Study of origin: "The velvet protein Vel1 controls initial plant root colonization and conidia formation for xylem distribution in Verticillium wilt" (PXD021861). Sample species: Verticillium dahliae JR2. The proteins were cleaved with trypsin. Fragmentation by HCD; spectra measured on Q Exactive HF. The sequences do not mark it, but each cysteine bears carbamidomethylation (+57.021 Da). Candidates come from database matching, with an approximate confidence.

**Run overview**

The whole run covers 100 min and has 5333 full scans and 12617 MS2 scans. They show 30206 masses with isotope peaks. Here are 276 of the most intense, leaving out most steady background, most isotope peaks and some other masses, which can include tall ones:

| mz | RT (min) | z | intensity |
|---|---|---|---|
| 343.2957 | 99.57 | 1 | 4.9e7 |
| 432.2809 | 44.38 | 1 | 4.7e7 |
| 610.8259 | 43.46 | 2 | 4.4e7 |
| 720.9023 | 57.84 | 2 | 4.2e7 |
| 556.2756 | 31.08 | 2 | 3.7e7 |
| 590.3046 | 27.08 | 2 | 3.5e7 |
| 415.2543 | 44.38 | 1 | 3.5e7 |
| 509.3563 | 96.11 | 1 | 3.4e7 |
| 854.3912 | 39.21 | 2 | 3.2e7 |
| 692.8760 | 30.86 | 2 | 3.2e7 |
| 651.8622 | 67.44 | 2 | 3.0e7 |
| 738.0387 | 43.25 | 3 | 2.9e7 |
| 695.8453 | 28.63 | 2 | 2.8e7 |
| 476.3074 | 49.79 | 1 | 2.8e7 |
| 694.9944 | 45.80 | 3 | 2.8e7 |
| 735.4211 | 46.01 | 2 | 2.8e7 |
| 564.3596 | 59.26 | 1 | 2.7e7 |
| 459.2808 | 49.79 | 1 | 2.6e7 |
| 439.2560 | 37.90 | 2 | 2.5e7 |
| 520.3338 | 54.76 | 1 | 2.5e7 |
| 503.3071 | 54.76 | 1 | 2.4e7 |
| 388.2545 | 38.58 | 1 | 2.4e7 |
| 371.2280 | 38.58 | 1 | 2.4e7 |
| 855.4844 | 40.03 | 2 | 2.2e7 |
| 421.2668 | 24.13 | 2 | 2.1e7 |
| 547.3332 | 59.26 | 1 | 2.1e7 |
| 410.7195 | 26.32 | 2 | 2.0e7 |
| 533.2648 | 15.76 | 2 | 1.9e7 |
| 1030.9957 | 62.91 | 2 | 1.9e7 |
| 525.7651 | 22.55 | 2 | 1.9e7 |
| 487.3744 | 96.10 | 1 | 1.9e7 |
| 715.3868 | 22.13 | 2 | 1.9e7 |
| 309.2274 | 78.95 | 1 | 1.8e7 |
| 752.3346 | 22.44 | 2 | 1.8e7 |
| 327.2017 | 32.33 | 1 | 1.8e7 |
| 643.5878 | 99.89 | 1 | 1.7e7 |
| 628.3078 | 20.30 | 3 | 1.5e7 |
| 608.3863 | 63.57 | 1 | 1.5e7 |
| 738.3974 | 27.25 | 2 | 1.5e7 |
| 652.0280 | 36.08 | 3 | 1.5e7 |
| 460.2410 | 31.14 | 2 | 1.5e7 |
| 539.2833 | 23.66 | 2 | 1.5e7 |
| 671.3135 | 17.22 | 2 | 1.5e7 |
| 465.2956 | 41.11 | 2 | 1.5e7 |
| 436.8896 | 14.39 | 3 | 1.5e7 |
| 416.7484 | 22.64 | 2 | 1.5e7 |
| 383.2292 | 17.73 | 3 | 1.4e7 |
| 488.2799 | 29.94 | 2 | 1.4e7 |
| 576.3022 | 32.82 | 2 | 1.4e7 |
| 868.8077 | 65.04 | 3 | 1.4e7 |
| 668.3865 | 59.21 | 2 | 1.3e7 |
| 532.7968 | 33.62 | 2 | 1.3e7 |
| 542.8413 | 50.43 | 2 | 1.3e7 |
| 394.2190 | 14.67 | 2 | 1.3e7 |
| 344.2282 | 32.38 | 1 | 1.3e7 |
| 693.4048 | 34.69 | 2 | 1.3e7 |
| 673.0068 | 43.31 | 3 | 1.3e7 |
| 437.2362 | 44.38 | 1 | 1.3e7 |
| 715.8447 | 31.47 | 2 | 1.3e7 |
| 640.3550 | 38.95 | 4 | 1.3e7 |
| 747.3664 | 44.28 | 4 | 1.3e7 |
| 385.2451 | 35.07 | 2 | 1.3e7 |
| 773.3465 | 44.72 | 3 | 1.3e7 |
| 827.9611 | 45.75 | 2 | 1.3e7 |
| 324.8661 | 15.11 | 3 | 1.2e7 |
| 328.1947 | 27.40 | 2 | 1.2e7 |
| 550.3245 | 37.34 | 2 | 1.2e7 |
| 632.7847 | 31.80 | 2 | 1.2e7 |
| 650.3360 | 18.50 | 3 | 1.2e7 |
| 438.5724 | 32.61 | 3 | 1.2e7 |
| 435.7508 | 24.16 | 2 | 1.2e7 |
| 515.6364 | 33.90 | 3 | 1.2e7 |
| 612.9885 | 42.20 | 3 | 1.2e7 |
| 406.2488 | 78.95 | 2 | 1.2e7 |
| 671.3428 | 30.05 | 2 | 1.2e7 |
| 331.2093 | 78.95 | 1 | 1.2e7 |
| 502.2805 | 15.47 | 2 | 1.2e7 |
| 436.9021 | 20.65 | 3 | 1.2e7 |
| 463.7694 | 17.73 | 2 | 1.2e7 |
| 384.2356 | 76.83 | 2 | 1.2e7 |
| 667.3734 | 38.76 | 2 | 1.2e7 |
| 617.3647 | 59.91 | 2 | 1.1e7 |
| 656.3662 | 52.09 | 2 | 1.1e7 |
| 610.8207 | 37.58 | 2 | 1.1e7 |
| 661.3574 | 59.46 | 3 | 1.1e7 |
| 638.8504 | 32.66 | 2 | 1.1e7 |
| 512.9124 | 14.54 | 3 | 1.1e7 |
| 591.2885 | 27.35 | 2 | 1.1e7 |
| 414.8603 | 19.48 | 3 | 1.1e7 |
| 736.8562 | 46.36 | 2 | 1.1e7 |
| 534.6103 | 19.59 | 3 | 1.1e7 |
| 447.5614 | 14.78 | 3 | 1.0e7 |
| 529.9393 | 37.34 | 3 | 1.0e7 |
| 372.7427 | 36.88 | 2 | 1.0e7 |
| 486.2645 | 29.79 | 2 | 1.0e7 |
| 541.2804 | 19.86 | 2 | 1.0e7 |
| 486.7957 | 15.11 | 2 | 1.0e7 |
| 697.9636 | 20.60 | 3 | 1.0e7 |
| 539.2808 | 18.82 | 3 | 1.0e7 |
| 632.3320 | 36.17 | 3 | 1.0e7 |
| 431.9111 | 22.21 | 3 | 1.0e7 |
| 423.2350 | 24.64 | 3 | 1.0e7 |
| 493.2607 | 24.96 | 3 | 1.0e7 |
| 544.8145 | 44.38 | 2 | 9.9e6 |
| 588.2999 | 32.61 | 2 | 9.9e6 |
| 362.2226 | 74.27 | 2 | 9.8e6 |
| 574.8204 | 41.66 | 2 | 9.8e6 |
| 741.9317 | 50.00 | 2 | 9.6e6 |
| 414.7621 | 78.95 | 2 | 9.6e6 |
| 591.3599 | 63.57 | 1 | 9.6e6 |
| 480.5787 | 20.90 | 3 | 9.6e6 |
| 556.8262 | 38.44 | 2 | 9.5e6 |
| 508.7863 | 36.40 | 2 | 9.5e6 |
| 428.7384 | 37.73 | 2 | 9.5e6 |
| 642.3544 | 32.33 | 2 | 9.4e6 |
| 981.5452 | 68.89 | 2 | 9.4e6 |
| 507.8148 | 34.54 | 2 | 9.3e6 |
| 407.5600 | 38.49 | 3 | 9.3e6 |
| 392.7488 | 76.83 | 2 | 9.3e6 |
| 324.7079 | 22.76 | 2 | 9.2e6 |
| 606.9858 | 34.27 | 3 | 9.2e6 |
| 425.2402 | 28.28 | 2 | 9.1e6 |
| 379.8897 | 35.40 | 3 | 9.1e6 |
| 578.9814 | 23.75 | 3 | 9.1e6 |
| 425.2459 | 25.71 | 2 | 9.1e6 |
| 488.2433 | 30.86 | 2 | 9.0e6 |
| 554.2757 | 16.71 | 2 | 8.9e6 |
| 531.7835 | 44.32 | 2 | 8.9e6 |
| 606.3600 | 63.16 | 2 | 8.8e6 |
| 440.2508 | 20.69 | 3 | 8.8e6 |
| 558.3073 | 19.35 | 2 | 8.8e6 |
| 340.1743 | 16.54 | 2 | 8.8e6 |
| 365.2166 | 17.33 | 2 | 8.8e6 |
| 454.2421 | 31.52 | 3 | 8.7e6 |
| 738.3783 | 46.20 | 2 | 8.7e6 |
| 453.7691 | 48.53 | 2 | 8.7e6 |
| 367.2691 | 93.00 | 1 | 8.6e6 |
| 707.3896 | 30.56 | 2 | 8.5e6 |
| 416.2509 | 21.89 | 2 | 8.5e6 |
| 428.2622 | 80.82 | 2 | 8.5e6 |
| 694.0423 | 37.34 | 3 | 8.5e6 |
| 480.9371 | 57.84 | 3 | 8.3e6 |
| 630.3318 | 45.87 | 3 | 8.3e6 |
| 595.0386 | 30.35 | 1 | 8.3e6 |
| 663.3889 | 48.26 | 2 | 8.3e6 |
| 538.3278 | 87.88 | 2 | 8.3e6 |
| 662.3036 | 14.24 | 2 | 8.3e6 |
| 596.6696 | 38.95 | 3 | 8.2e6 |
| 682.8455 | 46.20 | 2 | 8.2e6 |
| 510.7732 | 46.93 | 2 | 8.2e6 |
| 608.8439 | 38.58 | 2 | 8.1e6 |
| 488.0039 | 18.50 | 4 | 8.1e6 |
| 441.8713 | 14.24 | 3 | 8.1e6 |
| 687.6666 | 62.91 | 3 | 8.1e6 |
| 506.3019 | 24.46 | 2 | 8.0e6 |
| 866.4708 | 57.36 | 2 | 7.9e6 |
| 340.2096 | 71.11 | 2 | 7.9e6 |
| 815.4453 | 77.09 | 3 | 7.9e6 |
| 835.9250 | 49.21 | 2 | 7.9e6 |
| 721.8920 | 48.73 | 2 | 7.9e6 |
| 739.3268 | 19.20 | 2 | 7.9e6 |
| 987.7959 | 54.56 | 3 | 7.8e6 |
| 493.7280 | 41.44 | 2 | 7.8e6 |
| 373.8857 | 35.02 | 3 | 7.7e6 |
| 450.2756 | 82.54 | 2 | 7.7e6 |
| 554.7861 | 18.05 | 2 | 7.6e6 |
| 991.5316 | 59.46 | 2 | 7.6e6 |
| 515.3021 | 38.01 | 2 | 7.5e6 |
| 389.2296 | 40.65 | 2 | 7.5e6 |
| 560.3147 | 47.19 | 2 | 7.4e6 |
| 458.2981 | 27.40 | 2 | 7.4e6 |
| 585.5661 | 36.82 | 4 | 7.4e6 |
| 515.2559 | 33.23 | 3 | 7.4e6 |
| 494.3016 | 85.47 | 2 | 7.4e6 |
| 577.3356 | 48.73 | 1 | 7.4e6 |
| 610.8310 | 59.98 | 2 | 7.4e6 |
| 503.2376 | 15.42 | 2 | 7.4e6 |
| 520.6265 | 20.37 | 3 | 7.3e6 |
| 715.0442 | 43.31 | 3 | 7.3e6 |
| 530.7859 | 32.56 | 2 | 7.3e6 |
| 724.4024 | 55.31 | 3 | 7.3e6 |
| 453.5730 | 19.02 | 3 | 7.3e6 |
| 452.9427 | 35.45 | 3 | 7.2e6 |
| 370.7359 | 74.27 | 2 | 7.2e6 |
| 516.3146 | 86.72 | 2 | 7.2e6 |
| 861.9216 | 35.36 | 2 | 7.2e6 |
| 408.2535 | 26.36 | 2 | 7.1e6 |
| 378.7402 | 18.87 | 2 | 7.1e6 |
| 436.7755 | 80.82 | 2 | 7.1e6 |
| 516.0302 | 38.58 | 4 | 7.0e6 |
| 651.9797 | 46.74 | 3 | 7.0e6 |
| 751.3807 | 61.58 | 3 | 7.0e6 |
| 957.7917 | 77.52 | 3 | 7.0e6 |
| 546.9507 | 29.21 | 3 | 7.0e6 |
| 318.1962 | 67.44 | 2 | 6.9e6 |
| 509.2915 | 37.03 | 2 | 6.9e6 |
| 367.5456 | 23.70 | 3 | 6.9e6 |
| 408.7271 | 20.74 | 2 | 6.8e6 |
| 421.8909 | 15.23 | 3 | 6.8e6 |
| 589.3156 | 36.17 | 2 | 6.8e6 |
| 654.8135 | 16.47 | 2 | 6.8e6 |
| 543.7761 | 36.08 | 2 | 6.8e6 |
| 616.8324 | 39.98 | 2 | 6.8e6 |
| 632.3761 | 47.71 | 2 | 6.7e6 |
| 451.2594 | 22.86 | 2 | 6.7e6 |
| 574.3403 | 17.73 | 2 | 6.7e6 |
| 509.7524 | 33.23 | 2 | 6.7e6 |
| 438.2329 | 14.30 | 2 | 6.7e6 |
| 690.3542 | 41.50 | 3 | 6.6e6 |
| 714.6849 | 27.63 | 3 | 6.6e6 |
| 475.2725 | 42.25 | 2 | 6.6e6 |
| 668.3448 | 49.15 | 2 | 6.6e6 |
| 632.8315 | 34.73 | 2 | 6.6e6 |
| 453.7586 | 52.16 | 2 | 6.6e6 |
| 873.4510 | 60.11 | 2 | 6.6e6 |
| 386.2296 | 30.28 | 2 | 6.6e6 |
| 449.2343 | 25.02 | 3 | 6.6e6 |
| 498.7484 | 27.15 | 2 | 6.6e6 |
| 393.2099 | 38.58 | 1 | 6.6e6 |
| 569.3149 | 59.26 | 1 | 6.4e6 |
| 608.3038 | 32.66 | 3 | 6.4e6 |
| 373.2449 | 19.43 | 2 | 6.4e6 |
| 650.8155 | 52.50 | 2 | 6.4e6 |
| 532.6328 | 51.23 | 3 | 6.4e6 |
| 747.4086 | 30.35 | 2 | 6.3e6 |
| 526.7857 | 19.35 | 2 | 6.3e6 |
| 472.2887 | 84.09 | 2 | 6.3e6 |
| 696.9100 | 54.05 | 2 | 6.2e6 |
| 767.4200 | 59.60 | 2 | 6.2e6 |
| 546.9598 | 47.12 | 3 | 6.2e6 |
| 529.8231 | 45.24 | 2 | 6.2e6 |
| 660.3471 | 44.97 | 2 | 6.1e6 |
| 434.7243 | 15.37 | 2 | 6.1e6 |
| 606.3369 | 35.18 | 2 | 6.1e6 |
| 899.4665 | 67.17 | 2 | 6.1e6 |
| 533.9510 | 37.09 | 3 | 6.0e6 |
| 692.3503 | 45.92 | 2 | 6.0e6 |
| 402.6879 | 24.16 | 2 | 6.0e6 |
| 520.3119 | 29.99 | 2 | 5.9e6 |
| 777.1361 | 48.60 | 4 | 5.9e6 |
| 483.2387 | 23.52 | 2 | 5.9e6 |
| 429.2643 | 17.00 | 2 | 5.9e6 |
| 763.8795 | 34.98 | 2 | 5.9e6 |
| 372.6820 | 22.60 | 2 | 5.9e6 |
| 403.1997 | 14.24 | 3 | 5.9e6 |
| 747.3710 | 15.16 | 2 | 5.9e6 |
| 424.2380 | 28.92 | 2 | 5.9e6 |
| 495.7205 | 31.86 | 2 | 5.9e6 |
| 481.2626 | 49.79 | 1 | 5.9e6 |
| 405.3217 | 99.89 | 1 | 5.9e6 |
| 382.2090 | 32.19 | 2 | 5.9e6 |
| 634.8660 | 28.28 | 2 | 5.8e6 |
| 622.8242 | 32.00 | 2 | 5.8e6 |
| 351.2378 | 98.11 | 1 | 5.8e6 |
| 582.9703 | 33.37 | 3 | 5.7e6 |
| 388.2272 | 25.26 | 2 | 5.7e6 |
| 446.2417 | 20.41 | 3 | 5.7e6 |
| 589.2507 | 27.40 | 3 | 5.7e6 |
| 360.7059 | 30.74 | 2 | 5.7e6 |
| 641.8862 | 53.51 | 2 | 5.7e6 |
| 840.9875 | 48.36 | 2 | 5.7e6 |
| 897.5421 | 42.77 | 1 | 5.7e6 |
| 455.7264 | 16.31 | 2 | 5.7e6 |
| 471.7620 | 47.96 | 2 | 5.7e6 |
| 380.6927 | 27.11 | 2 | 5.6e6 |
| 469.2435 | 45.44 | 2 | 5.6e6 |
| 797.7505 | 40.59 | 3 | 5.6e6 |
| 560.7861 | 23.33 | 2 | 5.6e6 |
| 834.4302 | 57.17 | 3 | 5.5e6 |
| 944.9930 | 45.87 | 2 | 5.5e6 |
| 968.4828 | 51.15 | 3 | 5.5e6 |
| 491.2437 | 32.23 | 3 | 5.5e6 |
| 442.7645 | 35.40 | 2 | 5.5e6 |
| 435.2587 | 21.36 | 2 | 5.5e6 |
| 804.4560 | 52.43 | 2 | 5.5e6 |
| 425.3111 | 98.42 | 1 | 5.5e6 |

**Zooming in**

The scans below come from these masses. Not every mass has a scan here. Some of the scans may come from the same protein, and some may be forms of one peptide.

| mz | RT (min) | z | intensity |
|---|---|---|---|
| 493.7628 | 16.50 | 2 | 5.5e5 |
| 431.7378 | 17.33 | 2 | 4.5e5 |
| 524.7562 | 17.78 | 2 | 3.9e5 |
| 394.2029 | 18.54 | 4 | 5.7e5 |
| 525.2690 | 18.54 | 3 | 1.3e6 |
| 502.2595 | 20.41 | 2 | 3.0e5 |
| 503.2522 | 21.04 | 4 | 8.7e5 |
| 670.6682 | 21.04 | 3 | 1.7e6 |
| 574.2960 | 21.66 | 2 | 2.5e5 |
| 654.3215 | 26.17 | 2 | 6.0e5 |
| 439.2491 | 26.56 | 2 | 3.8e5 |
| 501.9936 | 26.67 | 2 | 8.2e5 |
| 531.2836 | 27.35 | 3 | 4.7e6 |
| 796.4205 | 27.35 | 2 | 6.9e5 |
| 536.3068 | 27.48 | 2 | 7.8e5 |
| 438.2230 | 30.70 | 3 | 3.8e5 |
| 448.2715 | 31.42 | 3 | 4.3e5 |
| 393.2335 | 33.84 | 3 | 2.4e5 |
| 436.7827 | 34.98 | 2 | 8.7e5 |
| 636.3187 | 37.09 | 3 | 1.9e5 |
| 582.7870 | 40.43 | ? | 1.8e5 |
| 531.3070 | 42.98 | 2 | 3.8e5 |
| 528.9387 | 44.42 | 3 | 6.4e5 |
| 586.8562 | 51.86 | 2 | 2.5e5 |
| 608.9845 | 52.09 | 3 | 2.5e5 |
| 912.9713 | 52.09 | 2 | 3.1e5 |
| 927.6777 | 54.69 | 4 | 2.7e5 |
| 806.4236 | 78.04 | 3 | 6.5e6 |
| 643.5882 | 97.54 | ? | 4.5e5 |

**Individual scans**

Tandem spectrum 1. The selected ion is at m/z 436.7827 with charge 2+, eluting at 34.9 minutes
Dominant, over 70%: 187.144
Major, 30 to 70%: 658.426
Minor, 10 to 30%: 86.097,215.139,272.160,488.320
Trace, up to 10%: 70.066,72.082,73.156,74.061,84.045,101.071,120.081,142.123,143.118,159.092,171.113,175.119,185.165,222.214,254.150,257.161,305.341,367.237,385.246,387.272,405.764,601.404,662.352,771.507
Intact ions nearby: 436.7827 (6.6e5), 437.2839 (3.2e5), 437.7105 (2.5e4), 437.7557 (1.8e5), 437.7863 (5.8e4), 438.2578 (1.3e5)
Ranked matches:
  TLGLTIVR (secure)
From: Sm protein B (BJF96_g10127, A0A2J8BP68)
Marked peaks: y1 +R = 175.119, y3 +IV = 387.272, y4 +T = 488.320, y5 +L = 601.404, y6 +G = 658.426, y7 +L = 771.507, b2 +TL = 215.139, b3 +G = 272.160, b4 +L = 385.246, y2-NH3 = 257.161, b3-H2O = 254.150, b4-H2O = 367.237, a1 = 74.061, a2 = 187.144, int. LG-CO = 143.118, int. LG = 171.113, V immonium = 72.082, L/I immonium = 86.097

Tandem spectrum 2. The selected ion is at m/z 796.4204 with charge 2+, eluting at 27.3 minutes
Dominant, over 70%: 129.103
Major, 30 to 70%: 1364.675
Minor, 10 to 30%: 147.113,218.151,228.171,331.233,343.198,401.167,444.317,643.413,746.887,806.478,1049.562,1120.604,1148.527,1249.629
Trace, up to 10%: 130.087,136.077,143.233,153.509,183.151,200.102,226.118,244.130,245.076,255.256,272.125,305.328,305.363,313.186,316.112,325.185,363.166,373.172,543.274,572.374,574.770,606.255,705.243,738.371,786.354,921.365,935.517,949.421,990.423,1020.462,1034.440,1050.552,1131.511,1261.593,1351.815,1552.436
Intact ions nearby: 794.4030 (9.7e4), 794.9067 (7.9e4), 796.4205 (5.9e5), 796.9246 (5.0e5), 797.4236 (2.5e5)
Ranked matches:
  VKDEANEYAQILAK (secure)
From: 40S ribosomal protein S6 (BJF96_g298, A0A366NXJ3)
Marked peaks: y1 +K = 147.113, y2 +A = 218.151, y3 +L = 331.233, y4 +I = 444.317, y5 +Q = 572.374, y6 +A = 643.413, y7 +Y = 806.478, y8 +E = 935.517, y9 +N = 1049.562, y10 +A = 1120.604, y11 +E = 1249.629, y12 +D = 1364.675, y13²⁺ +K = 746.887, b2 +VK = 228.171, b3 +D = 343.198, b5 +EA = 543.274, b7 +NE = 786.354, b8 +Y = 949.421, b9 +A = 1020.462, b10 +Q = 1148.527, b10²⁺ = 574.770, b11 +I = 1261.593, y1-H2O = 129.103, y1-NH3 = 130.087, y13-NH3²⁺ = 738.371, b3-H2O = 325.185, b10-NH3 = 1131.511, int. AQ = 200.102, int. KD = 244.130, int. DE = 245.076, int. AQI = 313.186, int. DEA = 316.112, int. YAQ = 363.166, int. KDE = 373.172, Y immonium = 136.077

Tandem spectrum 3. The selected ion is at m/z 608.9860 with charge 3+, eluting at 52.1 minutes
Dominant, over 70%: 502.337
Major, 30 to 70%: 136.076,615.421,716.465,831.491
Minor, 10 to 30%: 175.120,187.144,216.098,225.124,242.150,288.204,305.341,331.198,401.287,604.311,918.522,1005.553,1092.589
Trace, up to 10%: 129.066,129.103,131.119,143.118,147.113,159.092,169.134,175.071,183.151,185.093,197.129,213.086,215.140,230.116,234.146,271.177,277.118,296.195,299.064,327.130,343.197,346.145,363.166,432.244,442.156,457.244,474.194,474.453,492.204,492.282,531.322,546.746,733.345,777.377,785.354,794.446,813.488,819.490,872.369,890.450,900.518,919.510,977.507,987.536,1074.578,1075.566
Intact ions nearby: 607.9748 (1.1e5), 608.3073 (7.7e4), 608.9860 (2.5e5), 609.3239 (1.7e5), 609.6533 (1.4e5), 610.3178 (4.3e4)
Ranked matches:
  LQTNFESSSDTLTLLR (secure)
From: Phenol 2-monooxygenase (BJF96_g2031, A0AA44WNP4)
Marked peaks: y1 +R = 175.120, y2 +L = 288.204, y3 +L = 401.287, y4 +T = 502.337, y5 +L = 615.421, y6 +T = 716.465, y7 +D = 831.491, y8 +S = 918.522, y9 +S = 1005.553, y10 +S = 1092.589, b2 +LQ = 242.150, b3 +T = 343.197, b4 +N = 457.244, b5 +F = 604.311, b6 +E = 733.345, y2-NH3 = 271.177, y7-H2O = 813.488, y8-H2O = 900.518, y9-H2O = 987.536, y10-H2O = 1074.578, y10-NH3 = 1075.566, b2-NH3 = 225.124, int. SS = 175.071, int. TL-CO = 187.144, int. TL-H2O = 197.129, int. TL = 215.140, int. TN = 216.098, int. QT = 230.116, int. FE = 277.118, int. TNF = 363.166

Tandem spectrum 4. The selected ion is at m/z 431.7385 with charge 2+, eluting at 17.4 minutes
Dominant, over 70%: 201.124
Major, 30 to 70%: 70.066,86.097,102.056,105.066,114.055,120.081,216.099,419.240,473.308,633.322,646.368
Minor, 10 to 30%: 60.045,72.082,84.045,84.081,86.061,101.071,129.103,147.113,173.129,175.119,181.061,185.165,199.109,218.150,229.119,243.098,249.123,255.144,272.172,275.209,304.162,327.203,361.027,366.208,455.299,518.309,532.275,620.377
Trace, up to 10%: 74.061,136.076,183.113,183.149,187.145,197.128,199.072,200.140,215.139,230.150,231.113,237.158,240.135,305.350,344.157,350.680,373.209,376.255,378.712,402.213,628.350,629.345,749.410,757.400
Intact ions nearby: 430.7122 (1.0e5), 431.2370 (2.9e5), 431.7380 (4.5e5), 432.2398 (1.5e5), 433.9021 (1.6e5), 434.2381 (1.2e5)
Ranked matches:
  (ac)-AEFPTKK (probable)
From: Aspartate-semialdehyde dehydrogenase (VDGE_02459, A0A2J8EDF1)
Marked peaks: y1 +K = 147.113, y2 +K = 275.209, y3 +T = 376.255, y4 +P = 473.308, y4²⁺ = 237.158, y5 +F = 620.377, b1 +(ac)-A = 114.055, b2 +E = 243.098, y1-H2O = 129.103, y4-H2O = 455.299, y6-H2O²⁺ = 366.208, a1 = 86.061, int. PTK = 327.203, P immonium = 70.066, T immonium = 74.061, E-H2O immonium = 84.045, K-NH3 immonium = 84.081, E immonium = 102.056, F immonium = 120.081
Likely interfering peptide: SQQVFPR/2 at m/z 431.23, with y1 = 175.119, b2 = 216.099, y2 = 272.172, b3 = 344.157, y3 = 419.240, y4 = 518.309, y5 = 646.368

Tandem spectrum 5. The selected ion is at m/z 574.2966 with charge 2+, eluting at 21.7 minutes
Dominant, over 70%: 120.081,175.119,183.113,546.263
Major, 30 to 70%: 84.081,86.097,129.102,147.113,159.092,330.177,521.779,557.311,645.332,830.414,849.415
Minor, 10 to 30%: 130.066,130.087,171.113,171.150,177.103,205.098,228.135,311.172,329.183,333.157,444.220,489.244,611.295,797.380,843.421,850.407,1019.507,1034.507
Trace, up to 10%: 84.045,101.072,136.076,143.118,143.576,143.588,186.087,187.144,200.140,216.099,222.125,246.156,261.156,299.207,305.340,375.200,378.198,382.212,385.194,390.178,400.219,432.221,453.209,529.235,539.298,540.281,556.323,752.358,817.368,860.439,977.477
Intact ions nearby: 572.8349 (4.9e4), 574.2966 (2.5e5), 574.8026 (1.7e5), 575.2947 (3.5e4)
Ranked matches:
  LGFGQVGGGNNK (secure)
From: Arf-GAP domain-containing protein (BJF96_g3403, A0A2J8D7M0)
Marked peaks: y1 +K = 147.113, y2 +N = 261.156, y4 +GN = 432.221, y5 +G = 489.244, y6 +G = 546.263, y7 +V = 645.332, y9 +GQ = 830.414, y10 +F = 977.477, y11 +G = 1034.507, b2 +LG = 171.113, b4 +FG = 375.200, y1-H2O = 129.102, y1-NH3 = 130.087, y6-NH3 = 529.235, a2 = 143.118, int. FGQ = 333.157, int. GFGQ = 390.178, Q-NH3 immonium = 84.045, K-NH3 immonium = 84.081, L/I immonium = 86.097, Q immonium = 101.072, F immonium = 120.081

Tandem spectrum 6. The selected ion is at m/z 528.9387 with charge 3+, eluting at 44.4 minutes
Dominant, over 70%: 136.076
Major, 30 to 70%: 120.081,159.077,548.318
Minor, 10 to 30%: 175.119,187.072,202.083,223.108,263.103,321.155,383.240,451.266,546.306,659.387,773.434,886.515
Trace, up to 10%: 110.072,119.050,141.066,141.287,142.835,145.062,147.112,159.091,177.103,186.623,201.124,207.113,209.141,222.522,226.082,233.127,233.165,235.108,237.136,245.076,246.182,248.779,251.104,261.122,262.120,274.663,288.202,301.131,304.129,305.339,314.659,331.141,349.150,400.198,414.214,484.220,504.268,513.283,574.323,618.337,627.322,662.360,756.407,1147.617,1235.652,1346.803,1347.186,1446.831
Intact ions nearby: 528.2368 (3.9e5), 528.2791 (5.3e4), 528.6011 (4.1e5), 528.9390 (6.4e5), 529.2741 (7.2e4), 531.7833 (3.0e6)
Ranked matches: not identified

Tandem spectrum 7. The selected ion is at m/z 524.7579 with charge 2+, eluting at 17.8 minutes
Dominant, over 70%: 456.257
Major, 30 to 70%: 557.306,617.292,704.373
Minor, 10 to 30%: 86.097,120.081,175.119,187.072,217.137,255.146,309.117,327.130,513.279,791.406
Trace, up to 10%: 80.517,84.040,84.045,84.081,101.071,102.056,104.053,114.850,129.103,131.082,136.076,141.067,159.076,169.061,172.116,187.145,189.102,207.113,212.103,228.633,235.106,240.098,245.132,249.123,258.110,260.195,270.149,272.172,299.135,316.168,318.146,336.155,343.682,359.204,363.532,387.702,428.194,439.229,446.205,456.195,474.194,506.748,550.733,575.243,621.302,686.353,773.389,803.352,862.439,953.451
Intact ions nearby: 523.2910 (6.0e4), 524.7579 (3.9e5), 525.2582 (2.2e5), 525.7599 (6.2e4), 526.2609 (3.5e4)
Ranked matches:
  EGASFTPSPR (secure)
From: Protein phosphatase PP2A regulatory subunit A (BJF96_g4544, A0A2J8EHM3)
Marked peaks: y1 +R = 175.119, y2 +P = 272.172, y3 +S = 359.204, y4 +P = 456.257, y5 +T = 557.306, y6 +F = 704.373, y7 +S = 791.406, y8 +A = 862.439, b2 +EG = 187.072, b3 +A = 258.110, y2-NH3 = 255.146, y4-NH3 = 439.229, y5-H2O²⁺ = 270.149, y6-H2O²⁺ = 343.682, y7-H2O = 773.389, b2-H2O = 169.061, b3-H2O = 240.098, b4-H2O = 327.130, b5-H2O = 474.194, b6-H2O = 575.243, a1 = 102.056, a2 = 159.076, int. FT = 249.123, int. SFT-H2O = 318.146, int. SFT = 336.155, E-H2O immonium = 84.045, F immonium = 120.081

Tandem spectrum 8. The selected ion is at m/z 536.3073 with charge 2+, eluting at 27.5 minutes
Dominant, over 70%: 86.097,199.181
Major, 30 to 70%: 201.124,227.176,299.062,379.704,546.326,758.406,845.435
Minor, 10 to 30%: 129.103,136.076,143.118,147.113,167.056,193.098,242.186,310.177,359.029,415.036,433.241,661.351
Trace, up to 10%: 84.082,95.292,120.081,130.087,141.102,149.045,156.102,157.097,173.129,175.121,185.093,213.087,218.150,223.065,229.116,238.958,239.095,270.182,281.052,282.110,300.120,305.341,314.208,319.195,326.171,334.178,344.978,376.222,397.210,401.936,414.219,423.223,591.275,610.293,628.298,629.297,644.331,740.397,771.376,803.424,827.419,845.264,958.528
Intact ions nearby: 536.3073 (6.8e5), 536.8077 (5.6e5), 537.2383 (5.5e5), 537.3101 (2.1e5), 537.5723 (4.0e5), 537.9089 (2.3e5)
Ranked matches:
  LLSPDLGGTAK (secure)
From: homoisocitrate dehydrogenase (BJF96_g1131, A0A2J8D203)
Marked peaks: y1 +K = 147.113, y2 +A = 218.150, y3 +T = 319.195, y4 +G = 376.222, y5 +G = 433.241, y6 +L = 546.326, y7 +D = 661.351, y8 +P = 758.406, y8²⁺ = 379.704, y9 +S = 845.435, y9²⁺ = 423.223, y10 +L = 958.528, b2 +LL = 227.176, b3 +S = 314.208, y1-H2O = 129.103, y1-NH3 = 130.087, y2-NH3 = 201.124, y7-NH3 = 644.331, y8-H2O = 740.397, y9-H2O = 827.419, y9-H2O²⁺ = 414.219, a2 = 199.181, int. SP-CO = 157.097, int. SP = 185.093, int. PD = 213.087, int. DL = 229.116, int. SPD-H2O = 282.110, int. SPD = 300.120, int. PDL = 326.171, K-NH3 immonium = 84.082, L/I immonium = 86.097

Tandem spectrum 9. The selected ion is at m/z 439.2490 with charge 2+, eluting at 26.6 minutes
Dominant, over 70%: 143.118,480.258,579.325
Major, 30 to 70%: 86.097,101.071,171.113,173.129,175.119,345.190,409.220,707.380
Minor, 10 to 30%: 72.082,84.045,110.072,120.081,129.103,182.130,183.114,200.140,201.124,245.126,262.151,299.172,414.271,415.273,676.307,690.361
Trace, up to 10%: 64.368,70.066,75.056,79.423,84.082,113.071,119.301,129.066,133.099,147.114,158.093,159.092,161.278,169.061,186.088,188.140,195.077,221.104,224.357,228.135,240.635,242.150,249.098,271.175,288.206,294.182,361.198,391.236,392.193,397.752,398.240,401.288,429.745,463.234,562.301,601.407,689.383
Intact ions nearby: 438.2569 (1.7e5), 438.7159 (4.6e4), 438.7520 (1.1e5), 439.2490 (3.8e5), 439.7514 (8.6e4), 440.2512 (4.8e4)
Ranked matches:
  GLQVAFSR (secure)
From: 2-isopropylmalate synthase (VDGE_03299, A0A444RY83)
Marked peaks: y1 +R = 175.119, y2 +S = 262.151, y3 +F = 409.220, y4 +A = 480.258, y4²⁺ = 240.635, y5 +V = 579.325, y6 +Q = 707.380, b2 +GL = 171.113, b3 +Q = 299.172, b4 +V = 398.240, y1-NH3 = 158.093, y2-NH3 = 245.126, y3-NH3 = 392.193, y4-NH3 = 463.234, y5-NH3 = 562.301, y6-NH3 = 690.361, y6-H2O²⁺ = 345.190, a2 = 143.118, a3 = 271.175, int. QV-CO = 200.140, int. QV = 228.135, int. LQ = 242.150, V immonium = 72.082, Q-NH3 immonium = 84.045, L/I immonium = 86.097, Q immonium = 101.071, F immonium = 120.081

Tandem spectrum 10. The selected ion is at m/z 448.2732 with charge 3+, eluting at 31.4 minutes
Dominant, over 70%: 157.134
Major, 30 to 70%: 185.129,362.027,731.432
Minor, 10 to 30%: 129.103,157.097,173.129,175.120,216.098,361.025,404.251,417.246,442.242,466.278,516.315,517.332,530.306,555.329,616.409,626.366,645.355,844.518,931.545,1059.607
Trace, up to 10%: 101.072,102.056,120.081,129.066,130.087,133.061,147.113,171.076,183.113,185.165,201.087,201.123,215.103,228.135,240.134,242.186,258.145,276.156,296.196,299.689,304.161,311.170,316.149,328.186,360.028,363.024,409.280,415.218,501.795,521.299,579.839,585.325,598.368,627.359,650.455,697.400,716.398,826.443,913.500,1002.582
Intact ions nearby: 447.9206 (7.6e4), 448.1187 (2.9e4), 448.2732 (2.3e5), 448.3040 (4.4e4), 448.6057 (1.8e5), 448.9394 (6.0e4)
Ranked matches:
  AIVGASLDVIKEK (probable)
From: Large ribosomal subunit protein eL24-related N-terminal domain-containing protein (BJF96_g8782, A0AA44WEY4)
Marked peaks: y1 +K = 147.113, y2 +E = 276.156, y3 +K = 404.251, y4 +I = 517.332, y5 +V = 616.409, y6 +D = 731.432, y7 +L = 844.518, y8 +S = 931.545, y8²⁺ = 466.278, y9 +A = 1002.582, y9²⁺ = 501.795, y10 +G = 1059.607, y10²⁺ = 530.306, y11²⁺ +V = 579.839, b2 +AI = 185.129, y1-H2O = 129.103, y1-NH3 = 130.087, y2-H2O = 258.145, y10-H2O²⁺ = 521.299, a2 = 157.134, int. GA-CO = 101.072, int. GA = 129.066, int. VG = 157.097, int. SL-CO = 173.129, int. SL-H2O = 183.113, int. SL = 201.123, int. DV = 215.103, int. GAS = 216.098, int. VGA = 228.135, int. IK = 242.186, int. SLD = 316.149, int. LDV = 328.186, int. SLDV = 415.218, E immonium = 102.056

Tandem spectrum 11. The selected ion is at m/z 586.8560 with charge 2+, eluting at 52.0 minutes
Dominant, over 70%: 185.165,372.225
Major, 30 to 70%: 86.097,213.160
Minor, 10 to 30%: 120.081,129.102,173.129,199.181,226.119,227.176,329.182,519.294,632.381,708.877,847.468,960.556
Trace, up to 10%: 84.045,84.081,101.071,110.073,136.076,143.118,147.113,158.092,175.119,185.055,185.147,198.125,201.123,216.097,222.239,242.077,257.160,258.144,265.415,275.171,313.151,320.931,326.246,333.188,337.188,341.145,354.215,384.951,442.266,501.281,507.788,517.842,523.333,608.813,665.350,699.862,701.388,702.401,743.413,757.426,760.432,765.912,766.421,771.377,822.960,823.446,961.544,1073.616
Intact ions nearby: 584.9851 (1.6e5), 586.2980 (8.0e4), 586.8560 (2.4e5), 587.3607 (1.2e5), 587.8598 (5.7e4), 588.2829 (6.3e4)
Ranked matches:
  VLLSQLFPQK (secure)
From: Methionine aminopeptidase 2 (BJF96_g3841, A0A2J8ELI3)
Marked peaks: y1 +K = 147.113, y2 +Q = 275.171, y3 +P = 372.225, y4 +F = 519.294, y5 +L = 632.381, y6 +Q = 760.432, y7 +S = 847.468, y8 +L = 960.556, b2 +VL = 213.160, b3 +L = 326.246, y1-H2O = 129.102, y2-H2O = 257.160, y2-NH3 = 258.144, y3-H2O = 354.215, y4-H2O = 501.281, y6-NH3 = 743.413, b5-H2O = 523.333, a2 = 185.165, int. LS-CO = 173.129, int. PQ-CO = 198.125, int. LL-CO = 199.181, int. LS = 201.123, int. SQ = 216.097, int. PQ = 226.119, int. LL = 227.176, int. LSQ = 329.182, int. LLSQ = 442.266, Q-NH3 immonium = 84.045, K-NH3 immonium = 84.081, L/I immonium = 86.097, Q immonium = 101.071, F immonium = 120.081

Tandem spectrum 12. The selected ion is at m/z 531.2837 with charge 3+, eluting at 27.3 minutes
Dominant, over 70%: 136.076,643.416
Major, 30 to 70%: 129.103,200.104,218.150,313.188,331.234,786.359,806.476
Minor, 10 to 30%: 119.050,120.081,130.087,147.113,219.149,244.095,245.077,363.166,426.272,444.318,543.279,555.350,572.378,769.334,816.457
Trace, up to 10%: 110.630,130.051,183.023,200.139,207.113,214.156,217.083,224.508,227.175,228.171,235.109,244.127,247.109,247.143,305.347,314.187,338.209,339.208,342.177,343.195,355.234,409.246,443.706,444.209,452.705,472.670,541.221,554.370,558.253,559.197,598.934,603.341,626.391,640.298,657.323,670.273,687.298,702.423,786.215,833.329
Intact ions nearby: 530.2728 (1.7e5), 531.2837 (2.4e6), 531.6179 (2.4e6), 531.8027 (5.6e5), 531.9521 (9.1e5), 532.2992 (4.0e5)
The same neutral mass as scan 2, in a different charge state and at about the same time. Recurring here: scan 2's b7, y1, y2, y3, y4, y5, y6 and y7.
Ranked matches:
  VKDEANEYAQILAK (secure)
From: 40S ribosomal protein S6 (BJF96_g298, A0A366NXJ3)
Marked peaks: y1 +K = 147.113, y2 +A = 218.150, y3 +L = 331.234, y4 +I = 444.318, y5 +Q = 572.378, y6 +A = 643.416, y7 +Y = 806.476, b2 +VK = 228.171, b3 +D = 343.195, b5 +EA = 543.279, b6 +N = 657.323, b7 +E = 786.359, y1-H2O = 129.103, y1-NH3 = 130.087, y2-H2O = 200.139, y5-NH3 = 555.350, y6-NH3 = 626.391, b6-NH3 = 640.298, b7-NH3 = 769.334, int. AQ = 200.104, int. YA-CO = 207.113, int. DE-CO = 217.083, int. IL = 227.175, int. YA = 235.109, int. NE = 244.095, int. KD = 244.127, int. DE = 245.077, int. AQI = 313.188, int. QIL = 355.234, int. YAQ = 363.166, int. AQIL = 426.272, int. KDEA = 444.209, Y immonium = 136.076

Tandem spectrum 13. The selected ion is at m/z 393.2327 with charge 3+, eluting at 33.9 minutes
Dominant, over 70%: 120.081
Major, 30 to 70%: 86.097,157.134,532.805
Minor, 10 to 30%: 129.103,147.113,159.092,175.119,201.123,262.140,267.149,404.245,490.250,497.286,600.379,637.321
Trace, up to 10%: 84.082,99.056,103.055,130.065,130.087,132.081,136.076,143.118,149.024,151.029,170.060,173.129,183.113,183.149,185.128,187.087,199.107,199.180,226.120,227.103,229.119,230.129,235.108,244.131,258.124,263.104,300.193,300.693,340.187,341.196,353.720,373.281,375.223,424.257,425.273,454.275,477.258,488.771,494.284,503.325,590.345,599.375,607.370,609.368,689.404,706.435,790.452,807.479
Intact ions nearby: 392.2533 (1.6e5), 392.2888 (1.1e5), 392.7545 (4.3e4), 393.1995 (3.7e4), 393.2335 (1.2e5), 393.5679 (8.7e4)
Ranked matches:
  IAWTVLYRR (secure)
From: Large ribosomal subunit protein eL24-related N-terminal domain-containing protein (BJF96_g8782, A0AA44WEY4)
Marked peaks: y1 +R = 175.119, y3 +YR = 494.284, y4 +L = 607.370, y5 +V = 706.435, y5²⁺ = 353.720, y6 +T = 807.479, y6²⁺ = 404.245, y7²⁺ +W = 497.286, y8²⁺ +A = 532.805, b2 +IA = 185.128, y3-NH3 = 477.258, y4-NH3 = 590.345, y5-NH3 = 689.404, y6-NH3 = 790.452, y7-NH3²⁺ = 488.771, a2 = 157.134, int. TV-CO = 173.129, int. TV-H2O = 183.113, int. TV = 201.123, int. AW-CO = 230.129, int. AW = 258.124, L/I immonium = 86.097, Y immonium = 136.076, W immonium = 159.092

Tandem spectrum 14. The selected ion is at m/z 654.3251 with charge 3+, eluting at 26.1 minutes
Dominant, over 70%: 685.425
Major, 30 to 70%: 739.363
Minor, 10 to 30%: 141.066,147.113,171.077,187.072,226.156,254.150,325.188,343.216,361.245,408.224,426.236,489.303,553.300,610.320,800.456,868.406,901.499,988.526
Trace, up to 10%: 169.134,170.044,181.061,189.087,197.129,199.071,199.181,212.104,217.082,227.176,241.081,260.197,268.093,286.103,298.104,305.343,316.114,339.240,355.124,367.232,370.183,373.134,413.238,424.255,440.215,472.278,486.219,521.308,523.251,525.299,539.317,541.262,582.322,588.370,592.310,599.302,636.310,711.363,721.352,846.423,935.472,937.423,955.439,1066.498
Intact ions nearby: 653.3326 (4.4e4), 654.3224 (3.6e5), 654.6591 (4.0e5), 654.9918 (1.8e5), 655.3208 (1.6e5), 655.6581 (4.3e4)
Ranked matches: no reliable match

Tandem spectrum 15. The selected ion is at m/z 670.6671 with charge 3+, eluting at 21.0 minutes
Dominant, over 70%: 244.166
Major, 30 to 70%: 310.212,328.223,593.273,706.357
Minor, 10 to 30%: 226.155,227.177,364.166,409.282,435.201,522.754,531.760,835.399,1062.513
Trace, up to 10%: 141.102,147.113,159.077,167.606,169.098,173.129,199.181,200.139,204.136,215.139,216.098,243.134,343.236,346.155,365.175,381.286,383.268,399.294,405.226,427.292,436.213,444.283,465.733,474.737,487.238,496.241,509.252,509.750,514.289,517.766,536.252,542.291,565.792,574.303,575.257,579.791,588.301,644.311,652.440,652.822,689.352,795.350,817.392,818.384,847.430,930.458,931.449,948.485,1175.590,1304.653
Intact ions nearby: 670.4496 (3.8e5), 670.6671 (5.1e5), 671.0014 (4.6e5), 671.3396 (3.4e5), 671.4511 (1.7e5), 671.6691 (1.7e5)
Ranked matches:
  APVHHFTGTNIELGTACGK (secure)
From: Ribosomal protein eL8/eL30/eS12/Gadd45 domain-containing protein (BJF96_g7222, A0A2J8F5I0)
Marked peaks: y1 +K = 147.113, y2 +G = 204.136, y3 +C = 364.166, y4 +A = 435.201, y5 +T = 536.252, y6 +G = 593.273, y7 +L = 706.357, y8 +E = 835.399, b2 +AP = 169.098, b4 +VH = 405.226, b5 +H = 542.291, b6 +F = 689.352, b8 +TG = 847.430, b9²⁺ +T = 474.737, b10 +N = 1062.513, b10²⁺ = 531.760, b11 +I = 1175.590, b11²⁺ = 588.301, b12 +E = 1304.653, b12²⁺ = 652.822, y3-H2O = 346.155, y6-H2O = 575.257, y8-H2O = 817.392, y8-NH3 = 818.384, y9-NH3 = 931.449, b9-H2O = 930.458, b9-H2O²⁺ = 465.733, b10-H2O²⁺ = 522.754, b11-NH3²⁺ = 579.791, b12-NH3²⁺ = 644.311, a2 = 141.102, a5 = 514.289, int. TG = 159.077, int. IE-CO = 215.139, int. TN = 216.098, int. IE = 243.134

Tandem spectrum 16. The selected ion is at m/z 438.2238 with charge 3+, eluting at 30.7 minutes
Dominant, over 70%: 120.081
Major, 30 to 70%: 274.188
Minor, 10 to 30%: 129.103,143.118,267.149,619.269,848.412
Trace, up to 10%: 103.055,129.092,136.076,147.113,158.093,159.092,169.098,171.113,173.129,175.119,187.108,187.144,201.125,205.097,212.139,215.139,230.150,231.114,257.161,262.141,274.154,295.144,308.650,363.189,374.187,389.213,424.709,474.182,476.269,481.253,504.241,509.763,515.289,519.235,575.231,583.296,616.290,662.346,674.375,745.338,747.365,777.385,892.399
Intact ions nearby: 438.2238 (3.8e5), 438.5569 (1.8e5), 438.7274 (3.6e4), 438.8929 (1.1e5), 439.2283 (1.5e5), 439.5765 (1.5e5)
Ranked matches:
  FFGLTKDDDVR (secure)
From: 40S ribosomal protein S6 (BJF96_g298, A0A366NXJ3)
Marked peaks: y1 +R = 175.119, y2 +V = 274.188, y3 +D = 389.213, y4 +D = 504.241, y5 +D = 619.269, y6 +K = 747.365, y6²⁺ = 374.187, y7 +T = 848.412, y7²⁺ = 424.709, y8²⁺ +L = 481.253, y9²⁺ +G = 509.763, y10²⁺ +F = 583.296, b2 +FF = 295.144, y1-NH3 = 158.093, y2-NH3 = 257.161, a2 = 267.149, int. GL-CO = 143.118, int. GL = 171.113, int. LT-CO = 187.144, int. FG = 205.097, int. TK-H2O = 212.139, int. LT = 215.139, int. TK = 230.150, int. KDDD = 474.182, F immonium = 120.081

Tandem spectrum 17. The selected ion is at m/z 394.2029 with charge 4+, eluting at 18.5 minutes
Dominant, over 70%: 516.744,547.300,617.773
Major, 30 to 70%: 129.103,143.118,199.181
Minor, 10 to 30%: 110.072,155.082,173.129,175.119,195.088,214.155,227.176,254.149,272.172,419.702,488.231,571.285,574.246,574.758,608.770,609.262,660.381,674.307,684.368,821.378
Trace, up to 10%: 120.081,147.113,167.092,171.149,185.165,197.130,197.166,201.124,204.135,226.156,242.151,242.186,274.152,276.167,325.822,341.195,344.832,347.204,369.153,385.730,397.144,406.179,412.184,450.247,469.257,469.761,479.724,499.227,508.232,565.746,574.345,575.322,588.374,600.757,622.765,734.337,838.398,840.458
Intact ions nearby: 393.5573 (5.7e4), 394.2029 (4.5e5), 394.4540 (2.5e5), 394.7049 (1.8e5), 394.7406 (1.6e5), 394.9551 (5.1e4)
Ranked matches:
  LLLSDGHSCYRPR (secure)
From: 40S ribosomal protein S6 (BJF96_g298, A0A366NXJ3)
Marked peaks: y1 +R = 175.119, y2 +P = 272.172, y6 = 838.398, y6²⁺ = 419.702, y7²⁺ +H = 488.231, y7³⁺ = 325.822, y8²⁺ +G = 516.744, y8³⁺ = 344.832, y10²⁺ +SD = 617.773, y10³⁺ = 412.184, y11²⁺ +L = 674.307, b2 +LL = 227.176, y5-NH3 = 734.337, y6-NH3 = 821.378, y7-NH3²⁺ = 479.724, y8-NH3²⁺ = 508.232, y9-NH3²⁺ = 565.746, y10-H2O²⁺ = 608.770, y10-NH3²⁺ = 609.262, a2 = 199.181, int. GH-CO = 167.092, int. LS-CO = 173.129, int. GH = 195.088, int. LS = 201.124, int. SDGH = 397.144, H immonium = 110.072

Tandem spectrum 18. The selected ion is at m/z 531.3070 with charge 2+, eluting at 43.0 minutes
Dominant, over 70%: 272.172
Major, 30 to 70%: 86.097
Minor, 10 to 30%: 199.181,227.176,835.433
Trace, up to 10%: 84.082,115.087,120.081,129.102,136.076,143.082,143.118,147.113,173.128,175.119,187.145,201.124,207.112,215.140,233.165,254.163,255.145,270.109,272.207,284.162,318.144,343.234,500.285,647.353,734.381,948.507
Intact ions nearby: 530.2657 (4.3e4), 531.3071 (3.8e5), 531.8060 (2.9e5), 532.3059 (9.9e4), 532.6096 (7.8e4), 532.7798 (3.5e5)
Ranked matches:
  ILTSFIDPR (secure)
From: SH3 domain-containing protein (BJF96_g2778, A0A2J8DM04)
Marked peaks: y1 +R = 175.119, y2 +P = 272.172, y4 +ID = 500.285, y5 +F = 647.353, y6 +S = 734.381, y7 +T = 835.433, b2 +IL = 227.176, y2-H2O = 254.163, y2-NH3 = 255.145, a2 = 199.181, int. LT-CO = 187.145, int. LT = 215.140, L/I immonium = 86.097, F immonium = 120.081

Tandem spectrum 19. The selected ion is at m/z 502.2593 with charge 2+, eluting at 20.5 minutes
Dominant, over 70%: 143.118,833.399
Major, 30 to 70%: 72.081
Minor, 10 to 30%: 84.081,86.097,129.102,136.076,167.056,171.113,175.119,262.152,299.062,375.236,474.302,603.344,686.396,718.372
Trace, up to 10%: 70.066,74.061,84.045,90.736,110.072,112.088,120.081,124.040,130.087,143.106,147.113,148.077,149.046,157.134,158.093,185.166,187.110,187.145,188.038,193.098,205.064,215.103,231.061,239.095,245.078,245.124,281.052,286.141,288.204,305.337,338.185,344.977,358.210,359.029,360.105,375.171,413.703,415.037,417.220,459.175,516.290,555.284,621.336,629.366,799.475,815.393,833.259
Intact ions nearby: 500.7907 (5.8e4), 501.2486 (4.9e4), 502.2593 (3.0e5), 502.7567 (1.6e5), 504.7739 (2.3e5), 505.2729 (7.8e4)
Ranked matches:
  AVDDEVLSR (secure)
From: Protein phosphatase PP2A regulatory subunit A (BJF96_g4544, A0A2J8EHM3)
Marked peaks: y1 +R = 175.119, y2 +S = 262.152, y3 +L = 375.236, y4 +V = 474.302, y5 +E = 603.344, y6 +D = 718.372, y7 +D = 833.399, b2 +AV = 171.113, b3 +D = 286.141, y1-NH3 = 158.093, y2-NH3 = 245.124, y3-NH3 = 358.210, y7-H2O = 815.393, a2 = 143.118, int. VD-CO = 187.110, int. VD = 215.103, int. DD = 231.061, int. DE = 245.078, int. DDE = 360.105, int. VDDE = 459.175, V immonium = 72.081, E-H2O immonium = 84.045, L/I immonium = 86.097, R-NH3 immonium = 112.088

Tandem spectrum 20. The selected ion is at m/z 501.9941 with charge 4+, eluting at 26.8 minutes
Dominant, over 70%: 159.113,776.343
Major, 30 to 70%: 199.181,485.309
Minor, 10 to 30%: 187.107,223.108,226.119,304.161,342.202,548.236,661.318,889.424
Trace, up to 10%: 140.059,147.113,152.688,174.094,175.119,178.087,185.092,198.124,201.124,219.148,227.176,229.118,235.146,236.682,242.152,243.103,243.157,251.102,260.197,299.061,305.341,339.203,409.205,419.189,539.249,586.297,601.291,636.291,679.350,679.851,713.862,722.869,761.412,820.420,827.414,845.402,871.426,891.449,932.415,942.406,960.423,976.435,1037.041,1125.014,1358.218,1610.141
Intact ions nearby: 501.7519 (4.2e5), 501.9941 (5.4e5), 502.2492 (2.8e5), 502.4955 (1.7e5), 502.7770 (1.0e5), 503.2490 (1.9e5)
Ranked matches: no reliable match

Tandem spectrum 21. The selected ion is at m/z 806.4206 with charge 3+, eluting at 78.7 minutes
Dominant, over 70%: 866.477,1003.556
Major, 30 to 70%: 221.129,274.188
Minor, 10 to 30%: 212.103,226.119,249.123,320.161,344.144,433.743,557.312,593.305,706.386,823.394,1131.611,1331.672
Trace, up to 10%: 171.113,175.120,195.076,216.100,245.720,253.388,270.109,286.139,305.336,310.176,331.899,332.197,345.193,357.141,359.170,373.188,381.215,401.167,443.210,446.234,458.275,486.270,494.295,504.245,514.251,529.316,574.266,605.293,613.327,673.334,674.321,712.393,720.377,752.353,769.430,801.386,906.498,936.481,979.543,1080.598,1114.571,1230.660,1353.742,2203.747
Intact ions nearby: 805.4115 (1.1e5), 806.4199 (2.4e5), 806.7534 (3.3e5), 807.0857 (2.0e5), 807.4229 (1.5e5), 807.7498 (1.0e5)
Ranked matches:
  TFALGDFALQSGETIPGAFLAYK (secure)
From: Uncharacterized protein (BJF96_g2171, A0A2J8DVJ3)
Marked peaks: y2 +YK = 310.176, y3 +A = 381.215, y4 +L = 494.295, y6 +AF = 712.393, y7 +G = 769.430, y8 +P = 866.477, y8²⁺ = 433.743, y9 +I = 979.543, y10 +T = 1080.598, b2 +TF = 249.123, b3 +A = 320.161, b6 +LGD = 605.293, b7 +F = 752.353, b8 +A = 823.394, b9 +L = 936.481, a2 = 221.129, int. LG = 171.113, int. QS = 216.100, int. PGA = 226.119, int. LGD = 286.139, int. FAL = 332.197, int. PGAF = 373.188, int. PGAFL = 486.270

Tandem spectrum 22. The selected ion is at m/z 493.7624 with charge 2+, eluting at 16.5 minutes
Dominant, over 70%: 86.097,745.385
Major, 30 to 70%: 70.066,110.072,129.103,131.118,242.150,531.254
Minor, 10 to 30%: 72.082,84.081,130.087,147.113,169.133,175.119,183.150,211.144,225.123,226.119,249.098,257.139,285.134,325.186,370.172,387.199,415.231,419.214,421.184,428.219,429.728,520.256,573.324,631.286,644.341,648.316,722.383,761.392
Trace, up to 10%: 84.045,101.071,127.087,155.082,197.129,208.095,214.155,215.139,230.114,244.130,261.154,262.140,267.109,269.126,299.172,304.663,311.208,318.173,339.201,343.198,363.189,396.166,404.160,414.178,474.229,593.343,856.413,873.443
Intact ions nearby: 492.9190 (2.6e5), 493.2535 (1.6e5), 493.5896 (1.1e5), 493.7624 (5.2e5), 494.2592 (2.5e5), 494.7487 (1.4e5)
Ranked matches:
  AGPLQVNCK (probable)
From: Phenol 2-monooxygenase (BJF96_g2031, A0AA44WNP4)
Marked peaks: y1 +K = 147.113, y3 +NC = 421.184, y4 +V = 520.256, y5 +Q = 648.316, y6 +L = 761.392, y7²⁺ +P = 429.728, b3 +AGP = 226.119, b4 +L = 339.201, y1-H2O = 129.103, y1-NH3 = 130.087, y3-NH3 = 404.160, y5-NH3 = 631.286, a2 = 101.071, a4 = 311.208, P immonium = 70.066, V immonium = 72.082, Q-NH3 immonium = 84.045, K-NH3 immonium = 84.081, L/I immonium = 86.097

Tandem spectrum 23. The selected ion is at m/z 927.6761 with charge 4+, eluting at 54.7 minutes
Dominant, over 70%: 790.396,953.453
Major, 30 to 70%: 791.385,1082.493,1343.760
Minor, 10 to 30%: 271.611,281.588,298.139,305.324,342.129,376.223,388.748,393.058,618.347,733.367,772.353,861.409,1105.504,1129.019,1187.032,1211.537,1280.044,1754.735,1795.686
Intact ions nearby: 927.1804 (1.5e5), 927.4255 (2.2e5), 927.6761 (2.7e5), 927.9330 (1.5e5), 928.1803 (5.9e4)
Ranked matches:
  LQGFEGASAISSNAYFGRPEDEPAEEYGDLESAAK as its M+2 isotope (uncertain)
  LQGFEGASAISSN(deam)AYFGRPEDEPAEEYGDLESAAK as its M+1 isotope (uncertain)
From: Arf-GAP domain-containing protein (BJF96_g3403, A0A2J8D7M0)
Marked peaks for the first candidate: y4 = 376.223, y6 +LE = 618.347, y7 +D = 733.367, y8 +G = 790.396, y9 +Y = 953.453, y10 +E = 1082.493, y11 +E = 1211.537, y20²⁺ = 1105.504, y21²⁺ +Y = 1187.032, b9 = 861.409, b8-H2O = 772.353, int. EPA = 298.139, int. PED = 342.129

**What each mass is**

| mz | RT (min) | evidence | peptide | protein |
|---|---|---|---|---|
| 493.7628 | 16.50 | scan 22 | AGPLQVNCK | Phenol 2-monooxygenase (A0AA44WNP4) |
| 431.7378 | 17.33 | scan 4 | (ac)-AEFPTKK | Aspartate-semialdehyde dehydrogenase (A0A2J8EDF1) |
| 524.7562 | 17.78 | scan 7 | EGASFTPSPR | Protein phosphatase PP2A regulatory subunit A (A0A2J8EHM3) |
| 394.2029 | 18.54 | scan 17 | LLLSDGHSCYRPR | 40S ribosomal protein S6 (A0A366NXJ3) |
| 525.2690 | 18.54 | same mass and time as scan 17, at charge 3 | LLLSDGHSCYRPR | 40S ribosomal protein S6 (A0A366NXJ3) |
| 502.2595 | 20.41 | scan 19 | AVDDEVLSR | Protein phosphatase PP2A regulatory subunit A (A0A2J8EHM3) |
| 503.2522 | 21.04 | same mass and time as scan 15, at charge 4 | APVHHFTGTNIELGTACGK | Ribosomal protein eL8/eL30/eS12/Gadd45 domain-containing protein (A0A2J8F5I0) |
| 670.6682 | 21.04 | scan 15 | APVHHFTGTNIELGTACGK | Ribosomal protein eL8/eL30/eS12/Gadd45 domain-containing protein (A0A2J8F5I0) |
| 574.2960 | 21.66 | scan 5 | LGFGQVGGGNNK | Arf-GAP domain-containing protein (A0A2J8D7M0) |
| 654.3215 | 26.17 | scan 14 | unassigned | - |
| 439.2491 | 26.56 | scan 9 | GLQVAFSR | 2-isopropylmalate synthase (A0A444RY83) |
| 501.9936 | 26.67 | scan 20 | unassigned | - |
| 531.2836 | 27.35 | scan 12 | VKDEANEYAQILAK | 40S ribosomal protein S6 (A0A366NXJ3) |
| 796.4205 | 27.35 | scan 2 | VKDEANEYAQILAK | 40S ribosomal protein S6 (A0A366NXJ3) |
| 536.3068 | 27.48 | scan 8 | LLSPDLGGTAK | homoisocitrate dehydrogenase (A0A2J8D203) |
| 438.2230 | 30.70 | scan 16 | FFGLTKDDDVR | 40S ribosomal protein S6 (A0A366NXJ3) |
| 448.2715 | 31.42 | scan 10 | AIVGASLDVIKEK | Large ribosomal subunit protein eL24-related N-terminal domain-containing protein (A0AA44WEY4) |
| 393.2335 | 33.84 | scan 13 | IAWTVLYRR | Large ribosomal subunit protein eL24-related N-terminal domain-containing protein (A0AA44WEY4) |
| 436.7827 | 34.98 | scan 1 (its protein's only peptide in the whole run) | TLGLTIVR | Sm protein B (A0A2J8BP68) (rests on one peptide) |
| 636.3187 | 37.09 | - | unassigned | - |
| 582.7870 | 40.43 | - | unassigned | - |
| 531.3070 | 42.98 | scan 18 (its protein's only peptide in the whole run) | ILTSFIDPR | SH3 domain-containing protein (A0A2J8DM04) (rests on one peptide) |
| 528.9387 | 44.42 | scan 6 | unassigned | - |
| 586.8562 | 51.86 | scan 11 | VLLSQLFPQK | Methionine aminopeptidase 2 (A0A2J8ELI3) |
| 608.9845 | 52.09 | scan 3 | LQTNFESSSDTLTLLR | Phenol 2-monooxygenase (A0AA44WNP4) |
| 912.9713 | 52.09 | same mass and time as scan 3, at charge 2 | LQTNFESSSDTLTLLR | Phenol 2-monooxygenase (A0AA44WNP4) |
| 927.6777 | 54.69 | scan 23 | LQGFEGASAISSNAYFGRPEDEPAEEYGDLESAAK as its M+2 isotope (uncertain) | Arf-GAP domain-containing protein (A0A2J8D7M0) |
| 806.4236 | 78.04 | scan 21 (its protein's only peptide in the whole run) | TFALGDFALQSGETIPGAFLAYK | Uncharacterized protein (A0A2J8DVJ3) (rests on one peptide) |
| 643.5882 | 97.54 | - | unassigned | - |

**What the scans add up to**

- Scans 2, 12, 16 and 17: 3 peptides of 40S ribosomal protein S6 (BJF96_g298, A0A366NXJ3). These scans cover residues 75-87, 144-154 and 204-217 of its 239 residues.
- Scans 3 and 22: 2 peptides of Phenol 2-monooxygenase (BJF96_g2031, A0AA44WNP4). These scans cover residues 22-37 and 186-194 of its 675 residues.
- Scans 5 and 23: 2 peptides of Arf-GAP domain-containing protein (BJF96_g3403, A0A2J8D7M0). These scans cover residues 338-349 and 411-445 of its 483 residues.
- Scans 7 and 19: 2 peptides of Protein phosphatase PP2A regulatory subunit A (BJF96_g4544, A0A2J8EHM3). These scans cover residues 276-284 and 566-575 of its 624 residues.
- Scans 10 and 13: 2 peptides of Large ribosomal subunit protein eL24-related N-terminal domain-containing protein (BJF96_g8782, A0AA44WEY4). These scans cover residues 67-75 and 99-111 of its 178 residues.